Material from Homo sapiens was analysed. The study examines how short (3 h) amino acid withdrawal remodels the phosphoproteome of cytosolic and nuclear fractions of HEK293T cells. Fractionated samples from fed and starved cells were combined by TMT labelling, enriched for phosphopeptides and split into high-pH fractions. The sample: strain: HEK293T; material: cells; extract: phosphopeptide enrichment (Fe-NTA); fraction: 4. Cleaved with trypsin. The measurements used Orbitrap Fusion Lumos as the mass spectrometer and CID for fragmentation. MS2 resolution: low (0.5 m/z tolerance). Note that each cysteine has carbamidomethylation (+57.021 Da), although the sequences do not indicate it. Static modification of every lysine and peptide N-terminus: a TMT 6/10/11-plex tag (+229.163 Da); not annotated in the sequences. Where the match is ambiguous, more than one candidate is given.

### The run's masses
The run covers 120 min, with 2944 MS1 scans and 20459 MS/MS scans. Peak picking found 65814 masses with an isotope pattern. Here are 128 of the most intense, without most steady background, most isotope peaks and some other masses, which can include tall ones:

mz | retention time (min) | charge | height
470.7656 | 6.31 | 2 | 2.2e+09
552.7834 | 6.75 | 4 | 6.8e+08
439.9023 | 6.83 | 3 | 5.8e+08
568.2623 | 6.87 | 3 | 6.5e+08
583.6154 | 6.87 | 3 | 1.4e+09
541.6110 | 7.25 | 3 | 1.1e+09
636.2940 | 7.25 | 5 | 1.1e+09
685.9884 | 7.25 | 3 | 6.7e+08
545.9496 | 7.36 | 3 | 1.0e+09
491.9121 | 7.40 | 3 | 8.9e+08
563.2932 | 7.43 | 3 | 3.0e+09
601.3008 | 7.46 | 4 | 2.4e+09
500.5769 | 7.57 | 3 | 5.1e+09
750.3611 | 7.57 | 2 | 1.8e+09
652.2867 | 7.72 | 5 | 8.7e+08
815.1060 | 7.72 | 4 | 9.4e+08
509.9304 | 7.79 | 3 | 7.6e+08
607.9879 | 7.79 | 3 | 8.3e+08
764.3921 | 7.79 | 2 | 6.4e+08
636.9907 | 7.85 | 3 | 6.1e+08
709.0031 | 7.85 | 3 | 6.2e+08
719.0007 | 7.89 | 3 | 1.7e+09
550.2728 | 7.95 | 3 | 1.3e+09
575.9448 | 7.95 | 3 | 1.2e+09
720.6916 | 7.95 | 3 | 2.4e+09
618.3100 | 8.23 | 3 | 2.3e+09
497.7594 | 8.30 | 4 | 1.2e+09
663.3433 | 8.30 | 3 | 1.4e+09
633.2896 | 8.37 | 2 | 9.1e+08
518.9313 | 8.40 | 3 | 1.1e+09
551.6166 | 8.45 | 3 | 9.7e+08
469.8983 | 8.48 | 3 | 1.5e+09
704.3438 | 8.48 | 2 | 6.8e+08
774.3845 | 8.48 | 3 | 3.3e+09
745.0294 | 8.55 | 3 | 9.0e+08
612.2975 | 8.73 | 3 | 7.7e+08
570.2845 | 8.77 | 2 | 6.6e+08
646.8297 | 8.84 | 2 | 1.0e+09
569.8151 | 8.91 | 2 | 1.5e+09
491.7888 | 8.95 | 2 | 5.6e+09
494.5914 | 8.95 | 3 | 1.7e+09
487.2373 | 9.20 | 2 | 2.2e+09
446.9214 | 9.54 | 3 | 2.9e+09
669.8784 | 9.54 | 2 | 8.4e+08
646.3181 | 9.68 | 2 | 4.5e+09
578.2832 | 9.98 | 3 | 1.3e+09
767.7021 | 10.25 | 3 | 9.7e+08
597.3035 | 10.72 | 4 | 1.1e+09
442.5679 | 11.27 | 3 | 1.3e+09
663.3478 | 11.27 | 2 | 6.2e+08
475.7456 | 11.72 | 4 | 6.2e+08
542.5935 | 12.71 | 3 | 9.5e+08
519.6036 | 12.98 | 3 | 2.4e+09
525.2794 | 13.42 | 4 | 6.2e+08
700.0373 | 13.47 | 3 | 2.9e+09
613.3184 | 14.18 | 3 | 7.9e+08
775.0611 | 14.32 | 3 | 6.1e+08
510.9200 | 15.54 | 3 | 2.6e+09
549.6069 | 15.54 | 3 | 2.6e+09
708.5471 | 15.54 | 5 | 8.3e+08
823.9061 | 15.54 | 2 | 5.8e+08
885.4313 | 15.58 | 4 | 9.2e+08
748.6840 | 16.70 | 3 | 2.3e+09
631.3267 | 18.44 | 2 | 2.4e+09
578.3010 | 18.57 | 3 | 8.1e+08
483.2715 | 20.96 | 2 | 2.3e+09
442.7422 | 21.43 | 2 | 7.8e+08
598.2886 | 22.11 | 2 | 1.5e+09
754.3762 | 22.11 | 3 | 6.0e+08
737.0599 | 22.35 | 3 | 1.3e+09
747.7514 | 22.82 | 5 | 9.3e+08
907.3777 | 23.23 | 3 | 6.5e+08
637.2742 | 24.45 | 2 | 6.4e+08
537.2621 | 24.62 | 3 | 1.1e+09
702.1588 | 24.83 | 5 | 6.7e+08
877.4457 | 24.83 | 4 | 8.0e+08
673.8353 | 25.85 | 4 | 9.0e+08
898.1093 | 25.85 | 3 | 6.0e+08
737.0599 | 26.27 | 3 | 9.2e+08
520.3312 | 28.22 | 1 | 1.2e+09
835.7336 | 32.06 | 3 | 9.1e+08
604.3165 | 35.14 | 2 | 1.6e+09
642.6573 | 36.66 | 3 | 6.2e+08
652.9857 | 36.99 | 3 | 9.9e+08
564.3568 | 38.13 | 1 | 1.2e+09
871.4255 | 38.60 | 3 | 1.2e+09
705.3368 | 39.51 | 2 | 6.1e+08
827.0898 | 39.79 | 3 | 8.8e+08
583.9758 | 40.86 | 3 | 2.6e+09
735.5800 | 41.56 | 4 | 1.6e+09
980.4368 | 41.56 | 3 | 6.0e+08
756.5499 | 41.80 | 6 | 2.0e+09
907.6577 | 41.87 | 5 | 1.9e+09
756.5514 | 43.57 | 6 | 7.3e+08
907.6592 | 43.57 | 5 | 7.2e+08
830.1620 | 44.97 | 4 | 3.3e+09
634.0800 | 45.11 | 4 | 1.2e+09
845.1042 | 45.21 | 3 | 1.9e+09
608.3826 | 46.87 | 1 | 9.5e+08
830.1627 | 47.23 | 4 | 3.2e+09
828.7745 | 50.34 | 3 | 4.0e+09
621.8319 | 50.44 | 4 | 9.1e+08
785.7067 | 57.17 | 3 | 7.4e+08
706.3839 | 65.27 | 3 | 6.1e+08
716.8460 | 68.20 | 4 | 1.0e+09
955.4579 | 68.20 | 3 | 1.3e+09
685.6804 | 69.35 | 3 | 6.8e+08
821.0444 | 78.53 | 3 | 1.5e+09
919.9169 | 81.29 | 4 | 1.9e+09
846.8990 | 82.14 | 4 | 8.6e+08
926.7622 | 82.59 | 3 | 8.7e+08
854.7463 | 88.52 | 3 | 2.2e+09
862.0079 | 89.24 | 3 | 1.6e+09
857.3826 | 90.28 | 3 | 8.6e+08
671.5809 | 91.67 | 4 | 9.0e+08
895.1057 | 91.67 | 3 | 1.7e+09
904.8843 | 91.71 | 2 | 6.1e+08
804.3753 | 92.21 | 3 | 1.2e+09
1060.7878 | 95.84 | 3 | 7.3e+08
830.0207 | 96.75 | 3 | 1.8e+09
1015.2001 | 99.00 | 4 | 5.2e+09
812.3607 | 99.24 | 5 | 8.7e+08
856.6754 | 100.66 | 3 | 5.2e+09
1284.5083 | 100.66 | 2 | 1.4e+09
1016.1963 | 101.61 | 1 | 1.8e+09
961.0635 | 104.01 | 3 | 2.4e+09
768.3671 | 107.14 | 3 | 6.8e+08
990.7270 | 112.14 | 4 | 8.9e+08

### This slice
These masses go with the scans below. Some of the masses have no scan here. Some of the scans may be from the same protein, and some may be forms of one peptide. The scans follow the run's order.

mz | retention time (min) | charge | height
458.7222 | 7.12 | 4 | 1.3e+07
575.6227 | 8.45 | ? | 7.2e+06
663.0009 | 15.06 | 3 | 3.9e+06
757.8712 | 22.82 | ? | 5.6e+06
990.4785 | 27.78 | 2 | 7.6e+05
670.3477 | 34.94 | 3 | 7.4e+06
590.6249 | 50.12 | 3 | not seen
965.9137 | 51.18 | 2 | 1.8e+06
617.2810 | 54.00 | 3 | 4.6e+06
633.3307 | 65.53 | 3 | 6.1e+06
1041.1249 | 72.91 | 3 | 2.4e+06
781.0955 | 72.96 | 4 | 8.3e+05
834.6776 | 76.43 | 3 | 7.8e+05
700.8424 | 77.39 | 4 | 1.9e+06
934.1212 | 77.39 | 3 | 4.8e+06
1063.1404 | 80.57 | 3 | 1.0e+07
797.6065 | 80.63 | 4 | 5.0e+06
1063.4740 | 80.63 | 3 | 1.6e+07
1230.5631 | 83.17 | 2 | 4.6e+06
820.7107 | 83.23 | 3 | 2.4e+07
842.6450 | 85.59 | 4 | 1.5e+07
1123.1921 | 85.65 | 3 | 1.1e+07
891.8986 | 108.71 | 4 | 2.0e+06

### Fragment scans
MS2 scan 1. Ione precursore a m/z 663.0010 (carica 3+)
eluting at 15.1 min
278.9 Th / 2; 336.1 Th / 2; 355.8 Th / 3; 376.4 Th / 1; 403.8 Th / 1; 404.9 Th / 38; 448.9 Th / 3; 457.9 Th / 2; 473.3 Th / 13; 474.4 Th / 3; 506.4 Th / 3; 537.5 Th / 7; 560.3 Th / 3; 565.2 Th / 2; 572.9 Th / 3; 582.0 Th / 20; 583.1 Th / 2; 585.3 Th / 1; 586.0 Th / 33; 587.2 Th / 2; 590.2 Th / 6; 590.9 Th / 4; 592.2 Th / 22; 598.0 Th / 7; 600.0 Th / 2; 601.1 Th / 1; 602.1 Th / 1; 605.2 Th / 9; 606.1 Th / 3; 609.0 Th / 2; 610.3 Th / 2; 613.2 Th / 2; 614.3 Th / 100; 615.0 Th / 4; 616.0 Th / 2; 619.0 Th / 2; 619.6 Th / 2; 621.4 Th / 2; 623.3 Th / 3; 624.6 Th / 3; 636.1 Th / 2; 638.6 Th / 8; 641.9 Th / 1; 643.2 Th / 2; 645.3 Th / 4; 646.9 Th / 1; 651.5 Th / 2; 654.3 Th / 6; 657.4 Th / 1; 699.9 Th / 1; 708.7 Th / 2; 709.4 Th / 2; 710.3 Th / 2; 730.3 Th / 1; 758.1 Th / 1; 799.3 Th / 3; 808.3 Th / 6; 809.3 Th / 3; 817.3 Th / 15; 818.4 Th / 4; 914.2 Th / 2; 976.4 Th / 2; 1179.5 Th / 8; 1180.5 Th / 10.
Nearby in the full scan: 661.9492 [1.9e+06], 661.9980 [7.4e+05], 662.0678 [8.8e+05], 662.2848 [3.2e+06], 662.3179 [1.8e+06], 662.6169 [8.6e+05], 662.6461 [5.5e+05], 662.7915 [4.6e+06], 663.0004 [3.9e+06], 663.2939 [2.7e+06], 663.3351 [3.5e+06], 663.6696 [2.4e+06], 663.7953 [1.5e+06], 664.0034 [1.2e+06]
Identified fragments: 404.9: y_5++; 586.0: y_9++; 817.3: b_6; 473.3: y_2; 1179.5: b_10; 590.2: b_10++; 654.3: y_3; 808.3: y_5; 818.4: b_6 iso1; 506.4: b_8++; 799.3: b_6-H2O; 809.3: y_5 iso1; 355.8: y_5-H3PO4++; 474.4: y_2 iso1; 708.7: b_13-H3PO4++; 613.2: y_4-H3PO4; 976.4: y_7; 710.3: y_5-H3PO4
Proposed sequence: QEAGDSPPPAPGT[Phospho]PK
Probability: 99%
Alternative assignments: none

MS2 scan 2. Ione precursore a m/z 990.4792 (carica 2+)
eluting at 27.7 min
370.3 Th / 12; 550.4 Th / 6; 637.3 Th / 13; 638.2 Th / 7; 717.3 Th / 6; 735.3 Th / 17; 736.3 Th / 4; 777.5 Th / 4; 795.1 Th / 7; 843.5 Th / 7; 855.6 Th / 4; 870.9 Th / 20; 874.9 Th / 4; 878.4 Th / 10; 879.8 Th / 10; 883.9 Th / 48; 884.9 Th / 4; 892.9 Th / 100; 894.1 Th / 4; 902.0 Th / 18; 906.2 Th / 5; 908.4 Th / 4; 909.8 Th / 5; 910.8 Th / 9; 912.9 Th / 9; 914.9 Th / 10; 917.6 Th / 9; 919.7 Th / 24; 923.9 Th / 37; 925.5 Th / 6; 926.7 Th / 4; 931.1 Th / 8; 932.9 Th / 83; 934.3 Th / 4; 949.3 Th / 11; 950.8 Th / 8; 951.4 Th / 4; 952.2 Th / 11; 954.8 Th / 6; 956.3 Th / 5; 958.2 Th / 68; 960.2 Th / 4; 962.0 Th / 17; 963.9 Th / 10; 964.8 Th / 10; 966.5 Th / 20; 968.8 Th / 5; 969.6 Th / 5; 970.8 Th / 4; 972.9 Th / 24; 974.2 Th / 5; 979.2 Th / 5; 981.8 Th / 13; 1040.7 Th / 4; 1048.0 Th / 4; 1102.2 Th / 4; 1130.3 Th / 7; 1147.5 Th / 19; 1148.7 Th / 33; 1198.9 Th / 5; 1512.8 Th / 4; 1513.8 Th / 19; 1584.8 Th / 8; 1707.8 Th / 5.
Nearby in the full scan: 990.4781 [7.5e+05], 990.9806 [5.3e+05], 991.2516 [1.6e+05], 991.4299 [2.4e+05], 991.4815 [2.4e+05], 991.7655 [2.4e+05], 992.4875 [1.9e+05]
Identified fragments: 1147.5: y_9; 735.3: b_5-H3PO4; 370.3: b_2-H3PO4; 949.3: y_7; 878.4: y_6; 550.4: y_3; 1512.8: y_12; 736.3: b_5-H3PO4 iso1; 777.5: y_5; 1102.2: b_8
Proposed sequence: S[Phospho]APTS[Phospho]PTATNISSK
Probability: 75%
Alternative assignments: S[Phospho]APT[Phospho]SPTATNISSK (prob. 10%)
Same sequence; the site is what is uncertain.

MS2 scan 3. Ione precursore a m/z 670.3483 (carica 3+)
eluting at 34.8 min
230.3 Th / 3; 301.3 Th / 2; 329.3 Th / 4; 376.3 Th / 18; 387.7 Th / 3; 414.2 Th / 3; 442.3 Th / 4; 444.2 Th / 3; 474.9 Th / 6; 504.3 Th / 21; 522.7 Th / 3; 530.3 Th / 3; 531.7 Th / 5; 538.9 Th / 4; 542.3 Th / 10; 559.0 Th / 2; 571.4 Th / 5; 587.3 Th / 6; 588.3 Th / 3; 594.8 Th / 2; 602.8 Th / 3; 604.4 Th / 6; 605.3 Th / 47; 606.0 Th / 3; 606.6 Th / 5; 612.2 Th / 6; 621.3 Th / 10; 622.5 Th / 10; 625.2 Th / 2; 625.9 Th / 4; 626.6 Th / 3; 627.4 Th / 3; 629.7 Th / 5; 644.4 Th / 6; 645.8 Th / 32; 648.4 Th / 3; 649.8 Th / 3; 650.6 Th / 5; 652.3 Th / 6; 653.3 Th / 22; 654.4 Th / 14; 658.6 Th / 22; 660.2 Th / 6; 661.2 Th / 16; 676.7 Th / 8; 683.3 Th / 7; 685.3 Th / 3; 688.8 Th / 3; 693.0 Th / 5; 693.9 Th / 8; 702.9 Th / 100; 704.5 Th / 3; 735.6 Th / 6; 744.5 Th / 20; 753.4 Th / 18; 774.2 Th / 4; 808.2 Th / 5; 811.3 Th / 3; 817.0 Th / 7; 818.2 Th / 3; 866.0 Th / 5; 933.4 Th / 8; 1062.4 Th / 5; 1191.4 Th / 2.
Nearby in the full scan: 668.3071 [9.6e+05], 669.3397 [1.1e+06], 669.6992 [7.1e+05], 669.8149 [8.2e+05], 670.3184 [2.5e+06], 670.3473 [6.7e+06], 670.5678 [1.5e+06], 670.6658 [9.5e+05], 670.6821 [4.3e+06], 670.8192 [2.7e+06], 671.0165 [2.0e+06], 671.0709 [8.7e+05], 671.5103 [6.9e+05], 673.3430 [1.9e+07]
Identified fragments: 702.9: b_10++; 605.3: y_3; 653.3: b_9++; 504.3: y_2; 744.5: b_11-H2O++; 753.4: b_11++; 376.3: y_1; 542.3: b_3-H3PO4; 933.4: b_6; 604.4: b_9-H3PO4++; 612.2: a_3; 1062.4: b_7; 538.9: y_7++; 685.3: y_10++; 1191.4: b_8
Proposed sequence: TQT[Phospho]PPVEENVTQK
Probability: 90%
Alternative assignments: T[Phospho]QTPPVEENVTQK (prob. 5%)
Same sequence; the site is what is uncertain.

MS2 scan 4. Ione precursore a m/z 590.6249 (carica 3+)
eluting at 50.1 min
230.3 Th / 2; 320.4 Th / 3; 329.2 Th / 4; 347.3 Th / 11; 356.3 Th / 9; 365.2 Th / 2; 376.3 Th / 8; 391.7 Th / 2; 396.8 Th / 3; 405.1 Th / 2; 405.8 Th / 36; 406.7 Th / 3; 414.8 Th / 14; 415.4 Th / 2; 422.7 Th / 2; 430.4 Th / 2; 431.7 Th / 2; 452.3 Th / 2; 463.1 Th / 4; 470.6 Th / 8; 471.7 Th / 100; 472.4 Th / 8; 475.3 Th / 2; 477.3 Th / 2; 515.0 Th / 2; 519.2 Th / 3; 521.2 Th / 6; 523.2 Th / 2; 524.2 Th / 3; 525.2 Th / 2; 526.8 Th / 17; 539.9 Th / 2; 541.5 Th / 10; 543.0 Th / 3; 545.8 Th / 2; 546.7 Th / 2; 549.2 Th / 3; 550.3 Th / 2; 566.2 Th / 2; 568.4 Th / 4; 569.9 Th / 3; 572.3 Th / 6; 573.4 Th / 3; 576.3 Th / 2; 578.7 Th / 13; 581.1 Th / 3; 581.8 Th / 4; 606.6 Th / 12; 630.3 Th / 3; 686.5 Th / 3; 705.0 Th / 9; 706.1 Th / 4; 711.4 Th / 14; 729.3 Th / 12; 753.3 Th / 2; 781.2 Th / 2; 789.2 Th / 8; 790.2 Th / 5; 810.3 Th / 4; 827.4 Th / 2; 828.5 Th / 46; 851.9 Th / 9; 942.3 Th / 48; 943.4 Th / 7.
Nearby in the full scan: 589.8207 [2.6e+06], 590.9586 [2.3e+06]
Identified fragments: 471.7: y_7++; 942.3: y_7; 828.5: b_6; 405.8: b_6-H2O++; 711.4: b_5-H2O; 729.3: b_5; 789.2: b_12-H2O++; 521.2: y_8++; 549.2: y_4
Proposed sequence: SLPTTVPES[Phospho]PNYR
Probability: 98%
Alternative assignments: none

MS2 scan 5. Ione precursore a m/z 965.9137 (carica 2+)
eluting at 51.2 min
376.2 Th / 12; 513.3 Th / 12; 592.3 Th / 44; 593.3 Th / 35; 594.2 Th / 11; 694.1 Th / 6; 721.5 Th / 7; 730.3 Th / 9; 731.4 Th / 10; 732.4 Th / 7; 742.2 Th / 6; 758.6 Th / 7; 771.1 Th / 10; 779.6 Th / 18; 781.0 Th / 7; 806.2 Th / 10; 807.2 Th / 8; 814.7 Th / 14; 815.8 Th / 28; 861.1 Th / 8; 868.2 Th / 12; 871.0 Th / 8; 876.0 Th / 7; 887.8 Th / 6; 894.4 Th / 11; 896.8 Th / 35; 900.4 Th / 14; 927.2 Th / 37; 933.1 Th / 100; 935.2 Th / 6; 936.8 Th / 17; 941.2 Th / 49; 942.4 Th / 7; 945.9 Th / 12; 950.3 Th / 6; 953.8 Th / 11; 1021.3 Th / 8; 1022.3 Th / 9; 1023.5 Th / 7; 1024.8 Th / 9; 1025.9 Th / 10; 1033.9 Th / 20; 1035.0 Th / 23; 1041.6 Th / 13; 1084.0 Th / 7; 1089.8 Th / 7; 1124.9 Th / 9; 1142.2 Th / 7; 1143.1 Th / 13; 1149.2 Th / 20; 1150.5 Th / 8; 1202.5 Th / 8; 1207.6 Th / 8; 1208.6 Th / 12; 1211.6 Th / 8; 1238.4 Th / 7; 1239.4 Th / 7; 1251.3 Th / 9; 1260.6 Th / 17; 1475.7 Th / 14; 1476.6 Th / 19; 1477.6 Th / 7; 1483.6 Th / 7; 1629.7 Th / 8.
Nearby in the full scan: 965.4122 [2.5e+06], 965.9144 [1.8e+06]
Identified fragments: none
Proposed sequence: no peptide assigned

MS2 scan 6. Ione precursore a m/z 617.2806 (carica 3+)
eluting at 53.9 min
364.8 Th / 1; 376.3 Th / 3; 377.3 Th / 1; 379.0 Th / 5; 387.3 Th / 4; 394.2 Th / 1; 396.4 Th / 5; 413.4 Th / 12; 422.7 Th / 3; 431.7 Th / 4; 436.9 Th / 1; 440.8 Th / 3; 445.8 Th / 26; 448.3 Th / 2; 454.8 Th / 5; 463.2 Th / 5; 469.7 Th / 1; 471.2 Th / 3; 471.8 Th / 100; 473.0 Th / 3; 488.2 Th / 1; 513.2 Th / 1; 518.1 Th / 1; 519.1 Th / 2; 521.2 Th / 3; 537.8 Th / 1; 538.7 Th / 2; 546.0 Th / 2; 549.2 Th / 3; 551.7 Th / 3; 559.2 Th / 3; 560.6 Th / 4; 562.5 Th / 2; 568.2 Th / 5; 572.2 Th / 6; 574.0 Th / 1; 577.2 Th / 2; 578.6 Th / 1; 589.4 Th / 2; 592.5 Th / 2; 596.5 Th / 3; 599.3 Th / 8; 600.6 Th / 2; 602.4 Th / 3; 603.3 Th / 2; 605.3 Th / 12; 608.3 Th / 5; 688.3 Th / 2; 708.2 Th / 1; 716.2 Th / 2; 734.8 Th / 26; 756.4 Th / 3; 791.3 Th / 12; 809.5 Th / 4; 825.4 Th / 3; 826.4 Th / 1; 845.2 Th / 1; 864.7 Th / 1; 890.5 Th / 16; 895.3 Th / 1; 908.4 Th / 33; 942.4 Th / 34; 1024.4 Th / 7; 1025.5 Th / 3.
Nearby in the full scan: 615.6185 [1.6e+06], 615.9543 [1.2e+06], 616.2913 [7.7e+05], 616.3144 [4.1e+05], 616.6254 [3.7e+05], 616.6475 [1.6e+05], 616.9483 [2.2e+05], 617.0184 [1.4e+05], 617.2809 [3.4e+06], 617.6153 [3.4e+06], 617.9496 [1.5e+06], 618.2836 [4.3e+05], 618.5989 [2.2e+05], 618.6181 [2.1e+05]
Against scan 4, this peptide measures about 79.97 Da heavier. The peaks in common include scan 4's y_4, y_7, y_7++ and y_8++. Shifted by that mass: scan 4's b_5 to 809.5, b_6 to 908.4.
Identified fragments: 471.8: y_7++; 942.4: y_7; 908.4: b_6; 445.8: b_6-H2O++; 890.5: b_6-H2O; 791.3: b_5-H2O; 809.5: b_5; 422.7: y_7-H3PO4++; 602.4: b_9-H3PO4++; 521.2: y_8++; 549.2: y_4
Proposed sequence: S[Phospho]LPTTVPES[Phospho]PNYR
Probability: 75%
Alternative assignments: SLPT[Phospho]TVPES[Phospho]PNYR (prob. 20%)
Same sequence; the site is what is uncertain.

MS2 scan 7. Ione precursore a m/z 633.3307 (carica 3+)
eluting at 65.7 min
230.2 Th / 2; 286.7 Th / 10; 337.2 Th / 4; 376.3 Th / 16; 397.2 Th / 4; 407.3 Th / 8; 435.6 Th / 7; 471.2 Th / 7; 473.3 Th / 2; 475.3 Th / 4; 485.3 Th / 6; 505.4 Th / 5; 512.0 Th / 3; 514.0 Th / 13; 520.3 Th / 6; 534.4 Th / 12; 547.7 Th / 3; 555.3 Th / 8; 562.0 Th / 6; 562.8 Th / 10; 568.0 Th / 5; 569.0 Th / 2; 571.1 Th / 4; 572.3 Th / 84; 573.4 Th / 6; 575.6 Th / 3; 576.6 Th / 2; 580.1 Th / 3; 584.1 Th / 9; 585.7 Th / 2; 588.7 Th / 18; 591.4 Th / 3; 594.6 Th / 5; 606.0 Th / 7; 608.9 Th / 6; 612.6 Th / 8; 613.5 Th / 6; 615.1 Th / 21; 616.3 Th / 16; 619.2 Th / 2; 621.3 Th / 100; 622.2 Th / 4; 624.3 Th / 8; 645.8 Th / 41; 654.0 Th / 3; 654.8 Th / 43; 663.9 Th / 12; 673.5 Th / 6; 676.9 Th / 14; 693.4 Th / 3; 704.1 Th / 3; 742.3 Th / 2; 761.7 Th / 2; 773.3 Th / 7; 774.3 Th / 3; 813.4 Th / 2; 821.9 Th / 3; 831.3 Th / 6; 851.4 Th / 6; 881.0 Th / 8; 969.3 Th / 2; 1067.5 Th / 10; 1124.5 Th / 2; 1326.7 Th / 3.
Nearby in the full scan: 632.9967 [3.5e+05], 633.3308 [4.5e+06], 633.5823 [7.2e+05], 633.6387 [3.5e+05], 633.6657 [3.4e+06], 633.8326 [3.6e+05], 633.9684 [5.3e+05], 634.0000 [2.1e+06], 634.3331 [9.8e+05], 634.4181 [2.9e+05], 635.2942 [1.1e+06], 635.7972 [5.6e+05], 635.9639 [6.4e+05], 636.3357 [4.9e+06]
Identified fragments: 572.3: y_3; 654.8: y_10++ or b_10-H2O++; 645.8: y_10-H2O++ or y_10-NH3++; 615.1: b_10-H3PO4++; 376.3: y_1; 514.0: b_8-H3PO4++; 663.9: b_10++; 534.4: b_7++; 562.8: b_8++; 286.7: y_3++; 1067.5: b_7; 407.3: y_6-H2O++; 773.3: b_5-H3PO4; 673.5: y_4; 573.4: y_3 iso1; 397.2: b_1; 337.2: y_4++; 475.3: y_2; 654.0: y_11-H3PO4++; 591.4: b_3; 1326.7: b_10; 1124.5: b_8
Proposed sequence: S[Phospho]PPLS[Phospho]PVGTTPVK
Probability: 99%
Alternative assignments: none

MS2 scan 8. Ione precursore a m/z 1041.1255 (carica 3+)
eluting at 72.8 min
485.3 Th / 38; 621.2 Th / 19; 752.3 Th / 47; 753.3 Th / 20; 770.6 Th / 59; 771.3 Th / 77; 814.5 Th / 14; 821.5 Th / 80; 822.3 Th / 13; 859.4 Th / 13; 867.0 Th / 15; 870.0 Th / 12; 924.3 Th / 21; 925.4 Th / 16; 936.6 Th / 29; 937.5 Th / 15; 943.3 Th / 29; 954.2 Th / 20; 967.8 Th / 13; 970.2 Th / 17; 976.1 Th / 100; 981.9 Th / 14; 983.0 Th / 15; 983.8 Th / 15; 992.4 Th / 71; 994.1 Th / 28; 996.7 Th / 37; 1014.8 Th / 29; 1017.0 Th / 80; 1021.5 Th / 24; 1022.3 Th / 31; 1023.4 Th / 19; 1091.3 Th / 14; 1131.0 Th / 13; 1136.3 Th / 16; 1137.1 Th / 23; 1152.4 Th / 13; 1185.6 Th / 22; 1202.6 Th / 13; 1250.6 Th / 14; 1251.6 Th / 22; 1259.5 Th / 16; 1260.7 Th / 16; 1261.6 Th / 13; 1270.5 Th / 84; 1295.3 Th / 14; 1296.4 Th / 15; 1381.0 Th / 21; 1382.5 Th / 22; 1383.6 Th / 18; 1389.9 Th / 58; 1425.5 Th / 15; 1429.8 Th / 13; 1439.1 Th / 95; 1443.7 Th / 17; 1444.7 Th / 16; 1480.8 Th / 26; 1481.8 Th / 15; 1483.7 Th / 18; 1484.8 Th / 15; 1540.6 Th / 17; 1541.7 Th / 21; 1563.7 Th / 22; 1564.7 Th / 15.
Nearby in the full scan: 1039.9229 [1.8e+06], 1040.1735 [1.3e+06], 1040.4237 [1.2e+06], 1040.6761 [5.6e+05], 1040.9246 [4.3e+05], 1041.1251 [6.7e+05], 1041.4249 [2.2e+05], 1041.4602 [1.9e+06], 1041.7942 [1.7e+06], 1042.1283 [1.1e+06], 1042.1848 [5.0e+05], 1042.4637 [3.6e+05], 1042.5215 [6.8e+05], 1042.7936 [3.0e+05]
Identified fragments: 1439.1: b_24++; 1270.5: y_23++; 821.5: y_15++; 771.3: y_14++; 1389.9: b_24-H3PO4++; 752.3: y_6; 485.3: b_3-H3PO4; 1022.3: b_7; 936.6: y_17++; 994.1: y_18++; 1480.8: b_11; 1185.6: b_20++; 1563.7: b_12-H2O; 1382.5: b_11-H3PO4; 924.3: b_7-H3PO4; 1381.0: b_23++; 753.3: y_6 iso1; 621.2: y_5; 1023.4: b_7 iso1; 1483.7: b_12-H3PO4; 1383.6: b_11-H3PO4 iso1; 1540.6: y_14; 1443.7: y_13; 1259.5: y_11; 1260.7: y_11 iso1; 925.4: b_7-H3PO4 iso1; 1444.7: y_13 iso1; 1481.8: b_11 iso1; 1484.8: b_12-H3PO4 iso1; 1564.7: b_12-H2O iso1; 1091.3: y_9; 1250.6: b_9 or b_22-H3PO4++
Proposed sequence: SVS[Phospho]PVQDLDDDTPPSPAHSDMPYDAR
Probability: 90%
Alternative assignments: S[Phospho]VSPVQDLDDDTPPSPAHSDMPYDAR (prob. 10%)
Same sequence; the site is what is uncertain.

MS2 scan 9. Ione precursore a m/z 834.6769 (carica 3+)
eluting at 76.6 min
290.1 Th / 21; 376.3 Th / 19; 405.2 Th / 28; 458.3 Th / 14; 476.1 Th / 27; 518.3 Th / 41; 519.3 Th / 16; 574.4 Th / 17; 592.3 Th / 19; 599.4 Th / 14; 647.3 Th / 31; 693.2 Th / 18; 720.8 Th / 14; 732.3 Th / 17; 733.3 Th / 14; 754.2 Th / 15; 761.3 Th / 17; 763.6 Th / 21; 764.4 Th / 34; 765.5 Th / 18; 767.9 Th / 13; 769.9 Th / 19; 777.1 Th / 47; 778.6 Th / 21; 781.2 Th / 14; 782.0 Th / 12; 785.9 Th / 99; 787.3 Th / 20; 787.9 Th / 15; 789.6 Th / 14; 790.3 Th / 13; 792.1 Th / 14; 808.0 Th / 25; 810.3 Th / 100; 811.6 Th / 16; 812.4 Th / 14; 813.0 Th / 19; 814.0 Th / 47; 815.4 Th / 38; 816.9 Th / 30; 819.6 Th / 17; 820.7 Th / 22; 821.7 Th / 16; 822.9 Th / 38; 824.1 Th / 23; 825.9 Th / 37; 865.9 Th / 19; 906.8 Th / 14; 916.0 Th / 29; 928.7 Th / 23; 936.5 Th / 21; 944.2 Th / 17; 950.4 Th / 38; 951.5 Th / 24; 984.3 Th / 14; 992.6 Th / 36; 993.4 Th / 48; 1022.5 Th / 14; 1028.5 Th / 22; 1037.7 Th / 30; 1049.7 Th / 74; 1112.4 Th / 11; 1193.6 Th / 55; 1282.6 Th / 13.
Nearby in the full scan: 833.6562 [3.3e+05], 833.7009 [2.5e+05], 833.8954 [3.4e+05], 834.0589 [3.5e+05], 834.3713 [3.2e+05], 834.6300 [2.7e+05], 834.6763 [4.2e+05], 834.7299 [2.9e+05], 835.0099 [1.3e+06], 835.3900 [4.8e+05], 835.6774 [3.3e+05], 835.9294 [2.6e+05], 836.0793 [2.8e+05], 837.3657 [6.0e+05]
Identified fragments: 810.3: y_6; 1049.7: b_15++; 777.1: y_12++; 518.3: y_4; 950.4: b_6; 764.4: b_5; 647.3: y_5; 405.2: y_3; 951.5: b_6 iso1; 928.7: b_13++; 290.1: y_2; 592.3: b_3; 765.5: b_5 iso1; 574.4: b_3-H2O; 519.3: y_4 iso1; 789.6: b_11++; 767.9: y_12-H2O++
Proposed sequence: NTFTAWSDEES[Phospho]DYEIDDR
Probability: 95%
Alternative assignments: none

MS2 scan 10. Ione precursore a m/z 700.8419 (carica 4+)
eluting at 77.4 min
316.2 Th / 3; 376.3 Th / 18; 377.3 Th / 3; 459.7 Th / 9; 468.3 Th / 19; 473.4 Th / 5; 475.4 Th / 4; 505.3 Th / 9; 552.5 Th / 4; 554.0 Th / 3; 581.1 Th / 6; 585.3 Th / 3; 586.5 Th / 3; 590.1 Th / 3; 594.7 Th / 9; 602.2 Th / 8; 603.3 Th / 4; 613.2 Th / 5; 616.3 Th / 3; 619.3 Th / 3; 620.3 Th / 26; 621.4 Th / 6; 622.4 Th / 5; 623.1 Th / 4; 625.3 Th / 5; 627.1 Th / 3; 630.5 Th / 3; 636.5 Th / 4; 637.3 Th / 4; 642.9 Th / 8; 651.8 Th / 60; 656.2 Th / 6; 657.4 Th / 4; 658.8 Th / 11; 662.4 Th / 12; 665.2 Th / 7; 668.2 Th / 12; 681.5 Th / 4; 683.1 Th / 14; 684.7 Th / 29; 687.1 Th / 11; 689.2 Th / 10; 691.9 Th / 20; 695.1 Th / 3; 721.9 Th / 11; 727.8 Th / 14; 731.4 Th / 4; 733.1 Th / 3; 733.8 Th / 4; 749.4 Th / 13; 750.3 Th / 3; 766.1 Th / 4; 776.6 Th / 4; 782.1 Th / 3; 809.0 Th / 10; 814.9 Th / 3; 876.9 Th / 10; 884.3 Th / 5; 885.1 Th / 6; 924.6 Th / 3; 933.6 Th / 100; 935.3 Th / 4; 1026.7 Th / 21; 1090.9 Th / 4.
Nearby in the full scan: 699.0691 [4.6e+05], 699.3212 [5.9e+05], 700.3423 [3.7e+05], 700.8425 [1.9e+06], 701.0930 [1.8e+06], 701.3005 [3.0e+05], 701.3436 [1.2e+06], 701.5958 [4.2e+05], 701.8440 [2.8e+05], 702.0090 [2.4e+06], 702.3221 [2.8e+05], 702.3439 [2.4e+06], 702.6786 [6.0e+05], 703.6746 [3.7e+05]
Identified fragments: 933.6: b_13++; 620.3: y_3; 1026.7: b_14++; 468.3: y_5++; 376.3: y_1; 749.4: y_4; 721.9: b_10-H3PO4++; 658.8: b_8++; 876.9: b_12++; 505.3: y_2; 602.2: b_7++ or y_3-H2O; 621.4: y_3 iso1; 935.3: y_5; 731.4: y_4-H2O; 377.3: y_1 iso1
Proposed sequence: AEDKDEGIGS[Phospho]PDIWEDEK
Probability: 98%
Alternative assignments: none

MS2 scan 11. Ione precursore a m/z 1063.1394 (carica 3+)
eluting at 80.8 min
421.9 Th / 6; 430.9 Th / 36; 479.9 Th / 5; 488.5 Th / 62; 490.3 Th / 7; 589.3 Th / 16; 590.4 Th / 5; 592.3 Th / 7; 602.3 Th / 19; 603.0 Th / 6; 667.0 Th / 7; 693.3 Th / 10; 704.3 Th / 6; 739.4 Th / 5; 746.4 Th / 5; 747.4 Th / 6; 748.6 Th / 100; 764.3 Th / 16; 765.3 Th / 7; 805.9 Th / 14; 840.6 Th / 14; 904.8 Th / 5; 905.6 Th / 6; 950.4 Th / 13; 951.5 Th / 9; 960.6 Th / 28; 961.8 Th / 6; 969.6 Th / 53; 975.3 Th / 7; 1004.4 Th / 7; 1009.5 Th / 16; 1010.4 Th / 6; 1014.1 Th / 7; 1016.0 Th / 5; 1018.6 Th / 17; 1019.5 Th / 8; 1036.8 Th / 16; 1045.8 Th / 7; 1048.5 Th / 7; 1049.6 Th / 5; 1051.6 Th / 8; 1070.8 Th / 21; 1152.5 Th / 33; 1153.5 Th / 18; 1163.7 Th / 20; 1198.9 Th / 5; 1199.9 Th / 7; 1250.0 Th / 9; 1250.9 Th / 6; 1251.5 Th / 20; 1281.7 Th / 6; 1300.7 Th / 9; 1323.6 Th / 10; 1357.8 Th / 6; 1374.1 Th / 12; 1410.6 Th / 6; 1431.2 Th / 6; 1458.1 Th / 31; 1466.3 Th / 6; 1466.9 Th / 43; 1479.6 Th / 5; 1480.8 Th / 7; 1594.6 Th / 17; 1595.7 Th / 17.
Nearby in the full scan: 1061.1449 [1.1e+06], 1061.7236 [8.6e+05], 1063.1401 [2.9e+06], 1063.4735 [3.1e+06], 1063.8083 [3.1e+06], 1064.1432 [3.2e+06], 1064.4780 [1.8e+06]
Against scan 9, the neutral mass is about 685.39 Da heavier. Shared peaks include that scan's b_3, b_5 and b_6. Moved by the same mass: that scan's y_2 to 975.3 (y_6 here).
Identified fragments: 748.6: y_10++; 488.5: y_6++; 969.6: y_14-H3PO4++; 430.9: y_5++; 1152.5: b_8; 1070.8: y_16-H3PO4++; 1163.7: y_17-H3PO4++; 602.3: y_8++; 1153.5: b_8 iso1; 1594.6: b_12-H3PO4; 1595.7: b_12-H3PO4 iso1; 1018.6: y_14++; 1009.5: a_7 or y_14-H2O++; 764.3: b_5; 589.3: y_3; 805.9: y_11++; 840.6: y_12-H3PO4++; 950.4: b_6; 693.3: b_4; 1300.7: b_20-H3PO4++; 1250.0: y_19-H3PO4++; 951.5: b_6 iso1; 592.3: b_3; 490.3: y_2; 765.3: b_5 iso1; 975.3: y_6; 667.0: y_9++; 1357.8: b_21-H3PO4++; 704.3: y_4; 747.4: b_5-NH3; 1410.6: b_10; 904.8: y_13-H3PO4++; 746.4: b_5-H2O; 590.4: y_3 iso1; 1198.9: y_18-H3PO4++; 1479.6: b_11-H3PO4
Proposed sequence: NTFTAWSDEES[Phospho]DYEIDDRDVNK
Probability: 99%
Alternative assignments: none

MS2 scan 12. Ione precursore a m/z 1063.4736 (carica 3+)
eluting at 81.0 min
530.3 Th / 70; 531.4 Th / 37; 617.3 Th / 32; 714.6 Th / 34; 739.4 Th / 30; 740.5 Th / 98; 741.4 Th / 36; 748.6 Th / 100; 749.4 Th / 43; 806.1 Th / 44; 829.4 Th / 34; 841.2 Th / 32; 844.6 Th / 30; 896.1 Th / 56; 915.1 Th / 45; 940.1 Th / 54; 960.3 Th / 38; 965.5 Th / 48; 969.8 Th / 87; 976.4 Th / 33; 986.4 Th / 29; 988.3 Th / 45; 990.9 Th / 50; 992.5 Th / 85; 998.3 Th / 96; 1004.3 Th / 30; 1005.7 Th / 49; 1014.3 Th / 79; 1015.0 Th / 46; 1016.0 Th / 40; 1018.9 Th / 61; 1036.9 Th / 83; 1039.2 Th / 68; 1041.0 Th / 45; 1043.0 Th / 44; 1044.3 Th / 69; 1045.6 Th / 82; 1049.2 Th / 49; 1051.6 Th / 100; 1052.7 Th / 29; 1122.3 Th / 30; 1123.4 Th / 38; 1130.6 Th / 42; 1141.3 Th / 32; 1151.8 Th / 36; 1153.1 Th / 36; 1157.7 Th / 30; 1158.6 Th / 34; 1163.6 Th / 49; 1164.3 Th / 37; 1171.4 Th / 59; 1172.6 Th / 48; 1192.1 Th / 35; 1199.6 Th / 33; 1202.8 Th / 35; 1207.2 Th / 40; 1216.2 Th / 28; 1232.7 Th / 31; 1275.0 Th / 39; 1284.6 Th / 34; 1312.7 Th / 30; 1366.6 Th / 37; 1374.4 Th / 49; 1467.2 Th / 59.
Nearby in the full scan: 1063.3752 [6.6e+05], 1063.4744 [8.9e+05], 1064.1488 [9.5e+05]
Identified fragments: none
Proposed sequence: no reliable match

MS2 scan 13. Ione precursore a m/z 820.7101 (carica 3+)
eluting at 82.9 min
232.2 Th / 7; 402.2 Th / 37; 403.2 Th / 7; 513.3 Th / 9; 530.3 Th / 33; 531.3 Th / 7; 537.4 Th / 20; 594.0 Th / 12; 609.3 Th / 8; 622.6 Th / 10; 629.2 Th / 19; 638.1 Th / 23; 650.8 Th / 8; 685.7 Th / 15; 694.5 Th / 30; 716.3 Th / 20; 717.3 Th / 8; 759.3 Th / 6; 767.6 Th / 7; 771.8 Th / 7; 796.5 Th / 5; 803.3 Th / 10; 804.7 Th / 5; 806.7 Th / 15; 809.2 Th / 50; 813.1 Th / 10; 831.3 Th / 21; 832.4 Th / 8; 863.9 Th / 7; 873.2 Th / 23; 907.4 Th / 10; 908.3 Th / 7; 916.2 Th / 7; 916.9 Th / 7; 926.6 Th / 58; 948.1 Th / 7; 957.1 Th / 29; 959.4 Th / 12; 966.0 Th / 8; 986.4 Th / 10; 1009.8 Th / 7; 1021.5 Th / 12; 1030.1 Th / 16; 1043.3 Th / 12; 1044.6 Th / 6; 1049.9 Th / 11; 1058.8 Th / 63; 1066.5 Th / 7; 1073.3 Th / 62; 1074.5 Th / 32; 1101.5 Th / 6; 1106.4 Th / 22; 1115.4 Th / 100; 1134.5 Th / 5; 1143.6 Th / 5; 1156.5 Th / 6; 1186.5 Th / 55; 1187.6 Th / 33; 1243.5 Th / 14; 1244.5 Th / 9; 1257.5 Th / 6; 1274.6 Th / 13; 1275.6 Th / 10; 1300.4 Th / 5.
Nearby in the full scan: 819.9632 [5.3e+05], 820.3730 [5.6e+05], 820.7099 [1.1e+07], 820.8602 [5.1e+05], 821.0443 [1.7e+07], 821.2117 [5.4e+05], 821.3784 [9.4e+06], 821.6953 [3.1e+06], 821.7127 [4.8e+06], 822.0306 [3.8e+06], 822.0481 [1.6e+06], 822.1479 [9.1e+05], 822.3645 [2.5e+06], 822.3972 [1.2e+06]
Identified fragments: 1115.4: b_19++; 1058.8: b_18++; 1073.3: b_7; 1186.5: b_8; 402.2: y_4; 530.3: y_5; 1187.6: b_8 iso1; 1074.5: b_7 iso1; 694.5: y_14++ or b_11++; 957.1: b_16-H2O++; 873.2: b_14++; 638.1: y_13++; 1106.4: b_19-H2O++ or b_19-NH3++; 831.3: y_8; 537.4: y_10++; 716.3: y_7; 629.2: y_6; 1030.1: b_17++; 1243.5: b_9; 1274.6: y_13; 959.4: y_9; 1049.9: b_18-H2O++ or b_18-NH3++; 907.4: b_15-H2O++; 813.1: b_5; 1275.6: y_13 iso1; 513.3: y_5-NH3; 1244.5: b_9 iso1; 609.3: y_12++; 966.0: b_16++; 650.8: b_10++; 832.4: y_8 iso1; 717.3: y_7 iso1; 232.2: y_2; 531.3: y_5 iso1; 916.2: b_15++; 863.9: b_14-H2O++; 403.2: y_4 iso1; 1257.5: y_13-NH3; 1300.4: b_10; 1134.5: b_20-H2O++
Proposed sequence: GS[Phospho]DDELFLGGSNQDSVQGLGR
Probability: 99%
Alternative assignments: none

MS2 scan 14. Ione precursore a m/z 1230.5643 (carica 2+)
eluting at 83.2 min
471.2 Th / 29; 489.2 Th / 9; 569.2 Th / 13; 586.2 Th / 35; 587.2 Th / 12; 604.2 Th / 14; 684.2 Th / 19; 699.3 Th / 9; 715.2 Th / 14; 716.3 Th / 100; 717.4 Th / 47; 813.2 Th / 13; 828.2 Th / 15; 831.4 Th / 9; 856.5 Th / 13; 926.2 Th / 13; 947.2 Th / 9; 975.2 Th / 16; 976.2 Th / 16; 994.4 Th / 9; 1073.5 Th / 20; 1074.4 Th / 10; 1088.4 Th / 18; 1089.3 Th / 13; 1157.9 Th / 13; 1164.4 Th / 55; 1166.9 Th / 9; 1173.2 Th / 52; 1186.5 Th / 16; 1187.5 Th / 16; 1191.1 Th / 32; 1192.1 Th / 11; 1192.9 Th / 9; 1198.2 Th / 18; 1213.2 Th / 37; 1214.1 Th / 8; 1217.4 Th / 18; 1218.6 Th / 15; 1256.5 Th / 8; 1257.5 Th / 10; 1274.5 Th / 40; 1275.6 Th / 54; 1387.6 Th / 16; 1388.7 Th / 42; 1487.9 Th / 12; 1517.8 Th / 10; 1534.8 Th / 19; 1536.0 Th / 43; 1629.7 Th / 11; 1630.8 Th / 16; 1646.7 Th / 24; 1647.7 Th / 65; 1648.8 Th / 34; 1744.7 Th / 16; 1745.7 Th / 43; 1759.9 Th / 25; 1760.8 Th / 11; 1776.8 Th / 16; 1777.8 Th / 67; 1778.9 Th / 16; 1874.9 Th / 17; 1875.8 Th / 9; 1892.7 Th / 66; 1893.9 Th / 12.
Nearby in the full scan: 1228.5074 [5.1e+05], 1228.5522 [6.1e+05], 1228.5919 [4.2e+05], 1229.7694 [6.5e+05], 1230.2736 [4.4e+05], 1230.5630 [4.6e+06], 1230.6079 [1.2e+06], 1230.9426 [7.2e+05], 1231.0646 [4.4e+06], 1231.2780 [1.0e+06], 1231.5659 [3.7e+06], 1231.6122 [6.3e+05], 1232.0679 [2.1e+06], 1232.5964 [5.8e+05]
Same neutral mass as scan 13, in a different charge state and at about the same time. The peaks in common include that scan's b_5, b_8, y_7, y_8 and y_13.
Identified fragments: 716.3: y_7; 1647.7: y_16; 717.4: y_7 iso1; 1274.5: y_13; 586.2: b_4-H3PO4; 1648.8: y_16 iso1; 471.2: b_3-H3PO4; 1759.9: y_17-NH3; 1646.7: b_14-H3PO4; 1073.5: y_10 or b_7; 1534.8: y_15; 684.2: b_4; 1217.4: y_12; 1088.4: b_8-H3PO4; 1874.9: y_18-NH3; 1387.6: y_14 or b_11; 1744.7: b_14; 1186.5: b_8; 1630.8: y_16-NH3; 1776.8: y_17; 975.2: b_7-H3PO4; 1218.6: y_12 iso1; 828.2: b_6-H3PO4; 715.2: b_5-H3PO4; 569.2: b_3; 1089.3: b_8-H3PO4 iso1; 813.2: b_5; 926.2: b_6; 587.2: b_4-H3PO4 iso1; 1629.7: b_13; 1760.8: y_17-NH3 iso1; 1257.5: y_13-NH3; 699.3: y_7-NH3; 831.4: y_8; 1875.8: y_18-NH3 iso1; 1256.5: y_13-H2O
Proposed sequence: GS[Phospho]DDELFLGGSNQDSVQGLGR
Probability: 99%
Alternative assignments: none

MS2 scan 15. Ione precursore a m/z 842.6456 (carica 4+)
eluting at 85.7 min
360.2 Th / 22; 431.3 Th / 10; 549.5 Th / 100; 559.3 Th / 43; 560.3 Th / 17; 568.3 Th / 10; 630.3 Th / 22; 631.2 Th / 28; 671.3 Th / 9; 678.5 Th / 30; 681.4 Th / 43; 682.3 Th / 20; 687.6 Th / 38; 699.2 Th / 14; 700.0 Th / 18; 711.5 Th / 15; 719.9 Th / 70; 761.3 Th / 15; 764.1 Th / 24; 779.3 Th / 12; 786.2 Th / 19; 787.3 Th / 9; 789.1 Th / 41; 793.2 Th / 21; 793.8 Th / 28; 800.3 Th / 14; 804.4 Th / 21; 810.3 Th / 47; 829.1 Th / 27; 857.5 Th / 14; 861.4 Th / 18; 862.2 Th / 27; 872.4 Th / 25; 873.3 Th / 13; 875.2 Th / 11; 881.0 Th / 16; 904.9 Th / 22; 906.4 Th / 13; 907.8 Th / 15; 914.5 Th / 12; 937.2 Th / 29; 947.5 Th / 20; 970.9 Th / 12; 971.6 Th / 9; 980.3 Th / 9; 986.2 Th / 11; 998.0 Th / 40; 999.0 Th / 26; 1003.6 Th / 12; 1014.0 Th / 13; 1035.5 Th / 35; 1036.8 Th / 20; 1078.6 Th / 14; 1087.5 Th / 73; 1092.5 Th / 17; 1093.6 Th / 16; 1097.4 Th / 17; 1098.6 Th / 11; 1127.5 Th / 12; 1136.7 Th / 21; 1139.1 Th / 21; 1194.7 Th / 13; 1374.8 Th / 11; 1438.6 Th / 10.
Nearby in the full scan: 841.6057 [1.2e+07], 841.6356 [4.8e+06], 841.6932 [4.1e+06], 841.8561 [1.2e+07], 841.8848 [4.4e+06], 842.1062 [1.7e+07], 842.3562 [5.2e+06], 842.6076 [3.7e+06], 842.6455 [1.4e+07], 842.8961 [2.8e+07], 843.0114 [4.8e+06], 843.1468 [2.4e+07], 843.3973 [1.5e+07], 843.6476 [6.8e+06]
Identified fragments: 549.5: y_15++; 1087.5: b_21-H3PO4++; 681.4: b_4; 559.3: y_7; 998.0: y_24++; 687.6: b_12++; 1035.5: b_8; 872.4: y_12; 764.1: y_20++; 360.2: y_4; 630.3: y_8; 682.3: b_4 iso1; 560.3: y_7 iso1; 1097.4: y_15; 1092.5: b_9; 699.2: y_19++; 873.3: y_12 iso1; 914.5: y_23++; 1098.6: y_15 iso1; 568.3: b_3; 431.3: y_5
Proposed sequence: PLQLPGAEGPAIS[Phospho]DGEEGGGEPGAGGGAAGAAGAGR
Probability: 90%
Alternative assignments: none

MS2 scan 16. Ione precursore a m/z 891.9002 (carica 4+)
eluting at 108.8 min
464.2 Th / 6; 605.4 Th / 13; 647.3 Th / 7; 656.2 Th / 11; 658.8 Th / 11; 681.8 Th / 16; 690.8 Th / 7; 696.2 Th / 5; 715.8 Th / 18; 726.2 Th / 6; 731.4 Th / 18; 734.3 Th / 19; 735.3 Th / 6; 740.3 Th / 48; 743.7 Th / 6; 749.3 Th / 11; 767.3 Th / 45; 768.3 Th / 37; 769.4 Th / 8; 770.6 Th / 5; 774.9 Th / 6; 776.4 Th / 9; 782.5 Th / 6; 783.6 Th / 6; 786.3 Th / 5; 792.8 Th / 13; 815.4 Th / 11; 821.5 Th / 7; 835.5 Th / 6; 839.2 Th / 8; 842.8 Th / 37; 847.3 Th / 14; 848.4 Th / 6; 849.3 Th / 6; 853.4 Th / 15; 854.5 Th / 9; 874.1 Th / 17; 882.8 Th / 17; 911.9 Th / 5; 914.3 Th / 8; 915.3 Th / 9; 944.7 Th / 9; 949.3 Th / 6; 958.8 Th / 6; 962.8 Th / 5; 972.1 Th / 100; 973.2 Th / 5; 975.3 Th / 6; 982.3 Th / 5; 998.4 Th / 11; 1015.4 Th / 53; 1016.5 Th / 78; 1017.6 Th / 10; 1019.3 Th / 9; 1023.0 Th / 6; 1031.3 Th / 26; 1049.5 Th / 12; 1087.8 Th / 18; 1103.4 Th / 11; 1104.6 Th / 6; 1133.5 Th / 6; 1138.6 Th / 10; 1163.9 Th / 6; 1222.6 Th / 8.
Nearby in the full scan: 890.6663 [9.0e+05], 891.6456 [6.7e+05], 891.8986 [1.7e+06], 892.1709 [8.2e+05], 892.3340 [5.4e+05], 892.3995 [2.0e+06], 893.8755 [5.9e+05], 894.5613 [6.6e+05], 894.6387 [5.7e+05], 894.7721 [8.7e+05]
Identified fragments: 1031.3: b_15++; 734.3: y_6; 1087.8: b_16++; 847.3: y_7; 605.4: y_5; 1103.4: y_9; 1019.3: y_17++; 647.3: b_4; 735.3: y_6 iso1; 1104.6: y_9 iso1; 975.3: y_8; 848.4: y_7 iso1; 1133.5: b_8
Proposed sequence: ESSNNEQDNS[Phospho]LLEQYLTSVQQLEDADER with an M+1 precursor
Probability: 50%
Alternative assignments: ESS[Phospho]NNEQDNSLLEQYLTSVQQLEDADER with an M+1 precursor (prob. 5%); ES[Phospho]SNNEQDNSLLEQYLTSVQQLEDADER with an M+1 precursor (prob. 5%); ESSNNEQDN[Deamidated]S[Phospho]LLEQYLTSVQQLEDADER (prob. 5%)

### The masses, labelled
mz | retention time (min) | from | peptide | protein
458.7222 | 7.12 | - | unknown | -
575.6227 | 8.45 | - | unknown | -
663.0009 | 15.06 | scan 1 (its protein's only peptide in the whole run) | QEAGDSPPPAPGT[Phospho]PK | TAF6 (rests on one peptide)
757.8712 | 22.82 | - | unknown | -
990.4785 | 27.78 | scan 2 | S[Phospho]APTS[Phospho]PTATNISSK (site uncertain) | PEAK1
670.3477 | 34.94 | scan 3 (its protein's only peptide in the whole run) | TQT[Phospho]PPVEENVTQK (site uncertain) | METTL2B (rests on one peptide)
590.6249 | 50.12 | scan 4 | SLPTTVPES[Phospho]PNYR | LARP1
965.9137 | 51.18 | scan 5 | unknown | -
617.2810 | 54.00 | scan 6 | S[Phospho]LPTTVPES[Phospho]PNYR (site uncertain) | LARP1
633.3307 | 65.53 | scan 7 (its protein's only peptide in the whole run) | S[Phospho]PPLS[Phospho]PVGTTPVK | C2orf49 (rests on one peptide)
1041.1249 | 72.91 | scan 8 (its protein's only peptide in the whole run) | SVS[Phospho]PVQDLDDDTPPSPAHSDMPYDAR (site uncertain) | FOXN3 (rests on one peptide)
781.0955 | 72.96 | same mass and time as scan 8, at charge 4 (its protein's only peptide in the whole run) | SVS[Phospho]PVQDLDDDTPPSPAHSDMPYDAR (site uncertain) | FOXN3 (rests on one peptide)
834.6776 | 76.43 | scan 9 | NTFTAWSDEES[Phospho]DYEIDDR | LARP1
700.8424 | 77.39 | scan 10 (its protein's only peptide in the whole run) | AEDKDEGIGS[Phospho]PDIWEDEK | TFAP4 (rests on one peptide)
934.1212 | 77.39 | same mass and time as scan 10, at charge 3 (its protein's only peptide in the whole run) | AEDKDEGIGS[Phospho]PDIWEDEK | TFAP4 (rests on one peptide)
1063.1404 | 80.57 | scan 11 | NTFTAWSDEES[Phospho]DYEIDDRDVNK | LARP1
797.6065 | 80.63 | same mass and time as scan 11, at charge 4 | NTFTAWSDEES[Phospho]DYEIDDRDVNK | LARP1
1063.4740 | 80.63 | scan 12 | unknown | -
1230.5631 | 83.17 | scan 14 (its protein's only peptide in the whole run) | GS[Phospho]DDELFLGGSNQDSVQGLGR | HIC2 (rests on one peptide)
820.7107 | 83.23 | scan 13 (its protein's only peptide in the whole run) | GS[Phospho]DDELFLGGSNQDSVQGLGR | HIC2 (rests on one peptide)
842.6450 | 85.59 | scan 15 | PLQLPGAEGPAIS[Phospho]DGEEGGGEPGAGGGAAGAAGAGR | LARP1
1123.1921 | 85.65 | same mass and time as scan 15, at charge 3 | PLQLPGAEGPAIS[Phospho]DGEEGGGEPGAGGGAAGAAGAGR | LARP1
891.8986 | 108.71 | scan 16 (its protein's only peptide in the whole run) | ESSNNEQDNS[Phospho]LLEQYLTSVQQLEDADER with an M+1 precursor (uncertain) | CEP97, if the peptide is right (rests on one peptide)

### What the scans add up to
- Scans 4, 6, 9, 11 and 15: 4 peptides of La-related protein 1 (LARP1, Q6PKG0). These scans cover residues 78-113, 621-642 and 766-778 of its 1096 residues.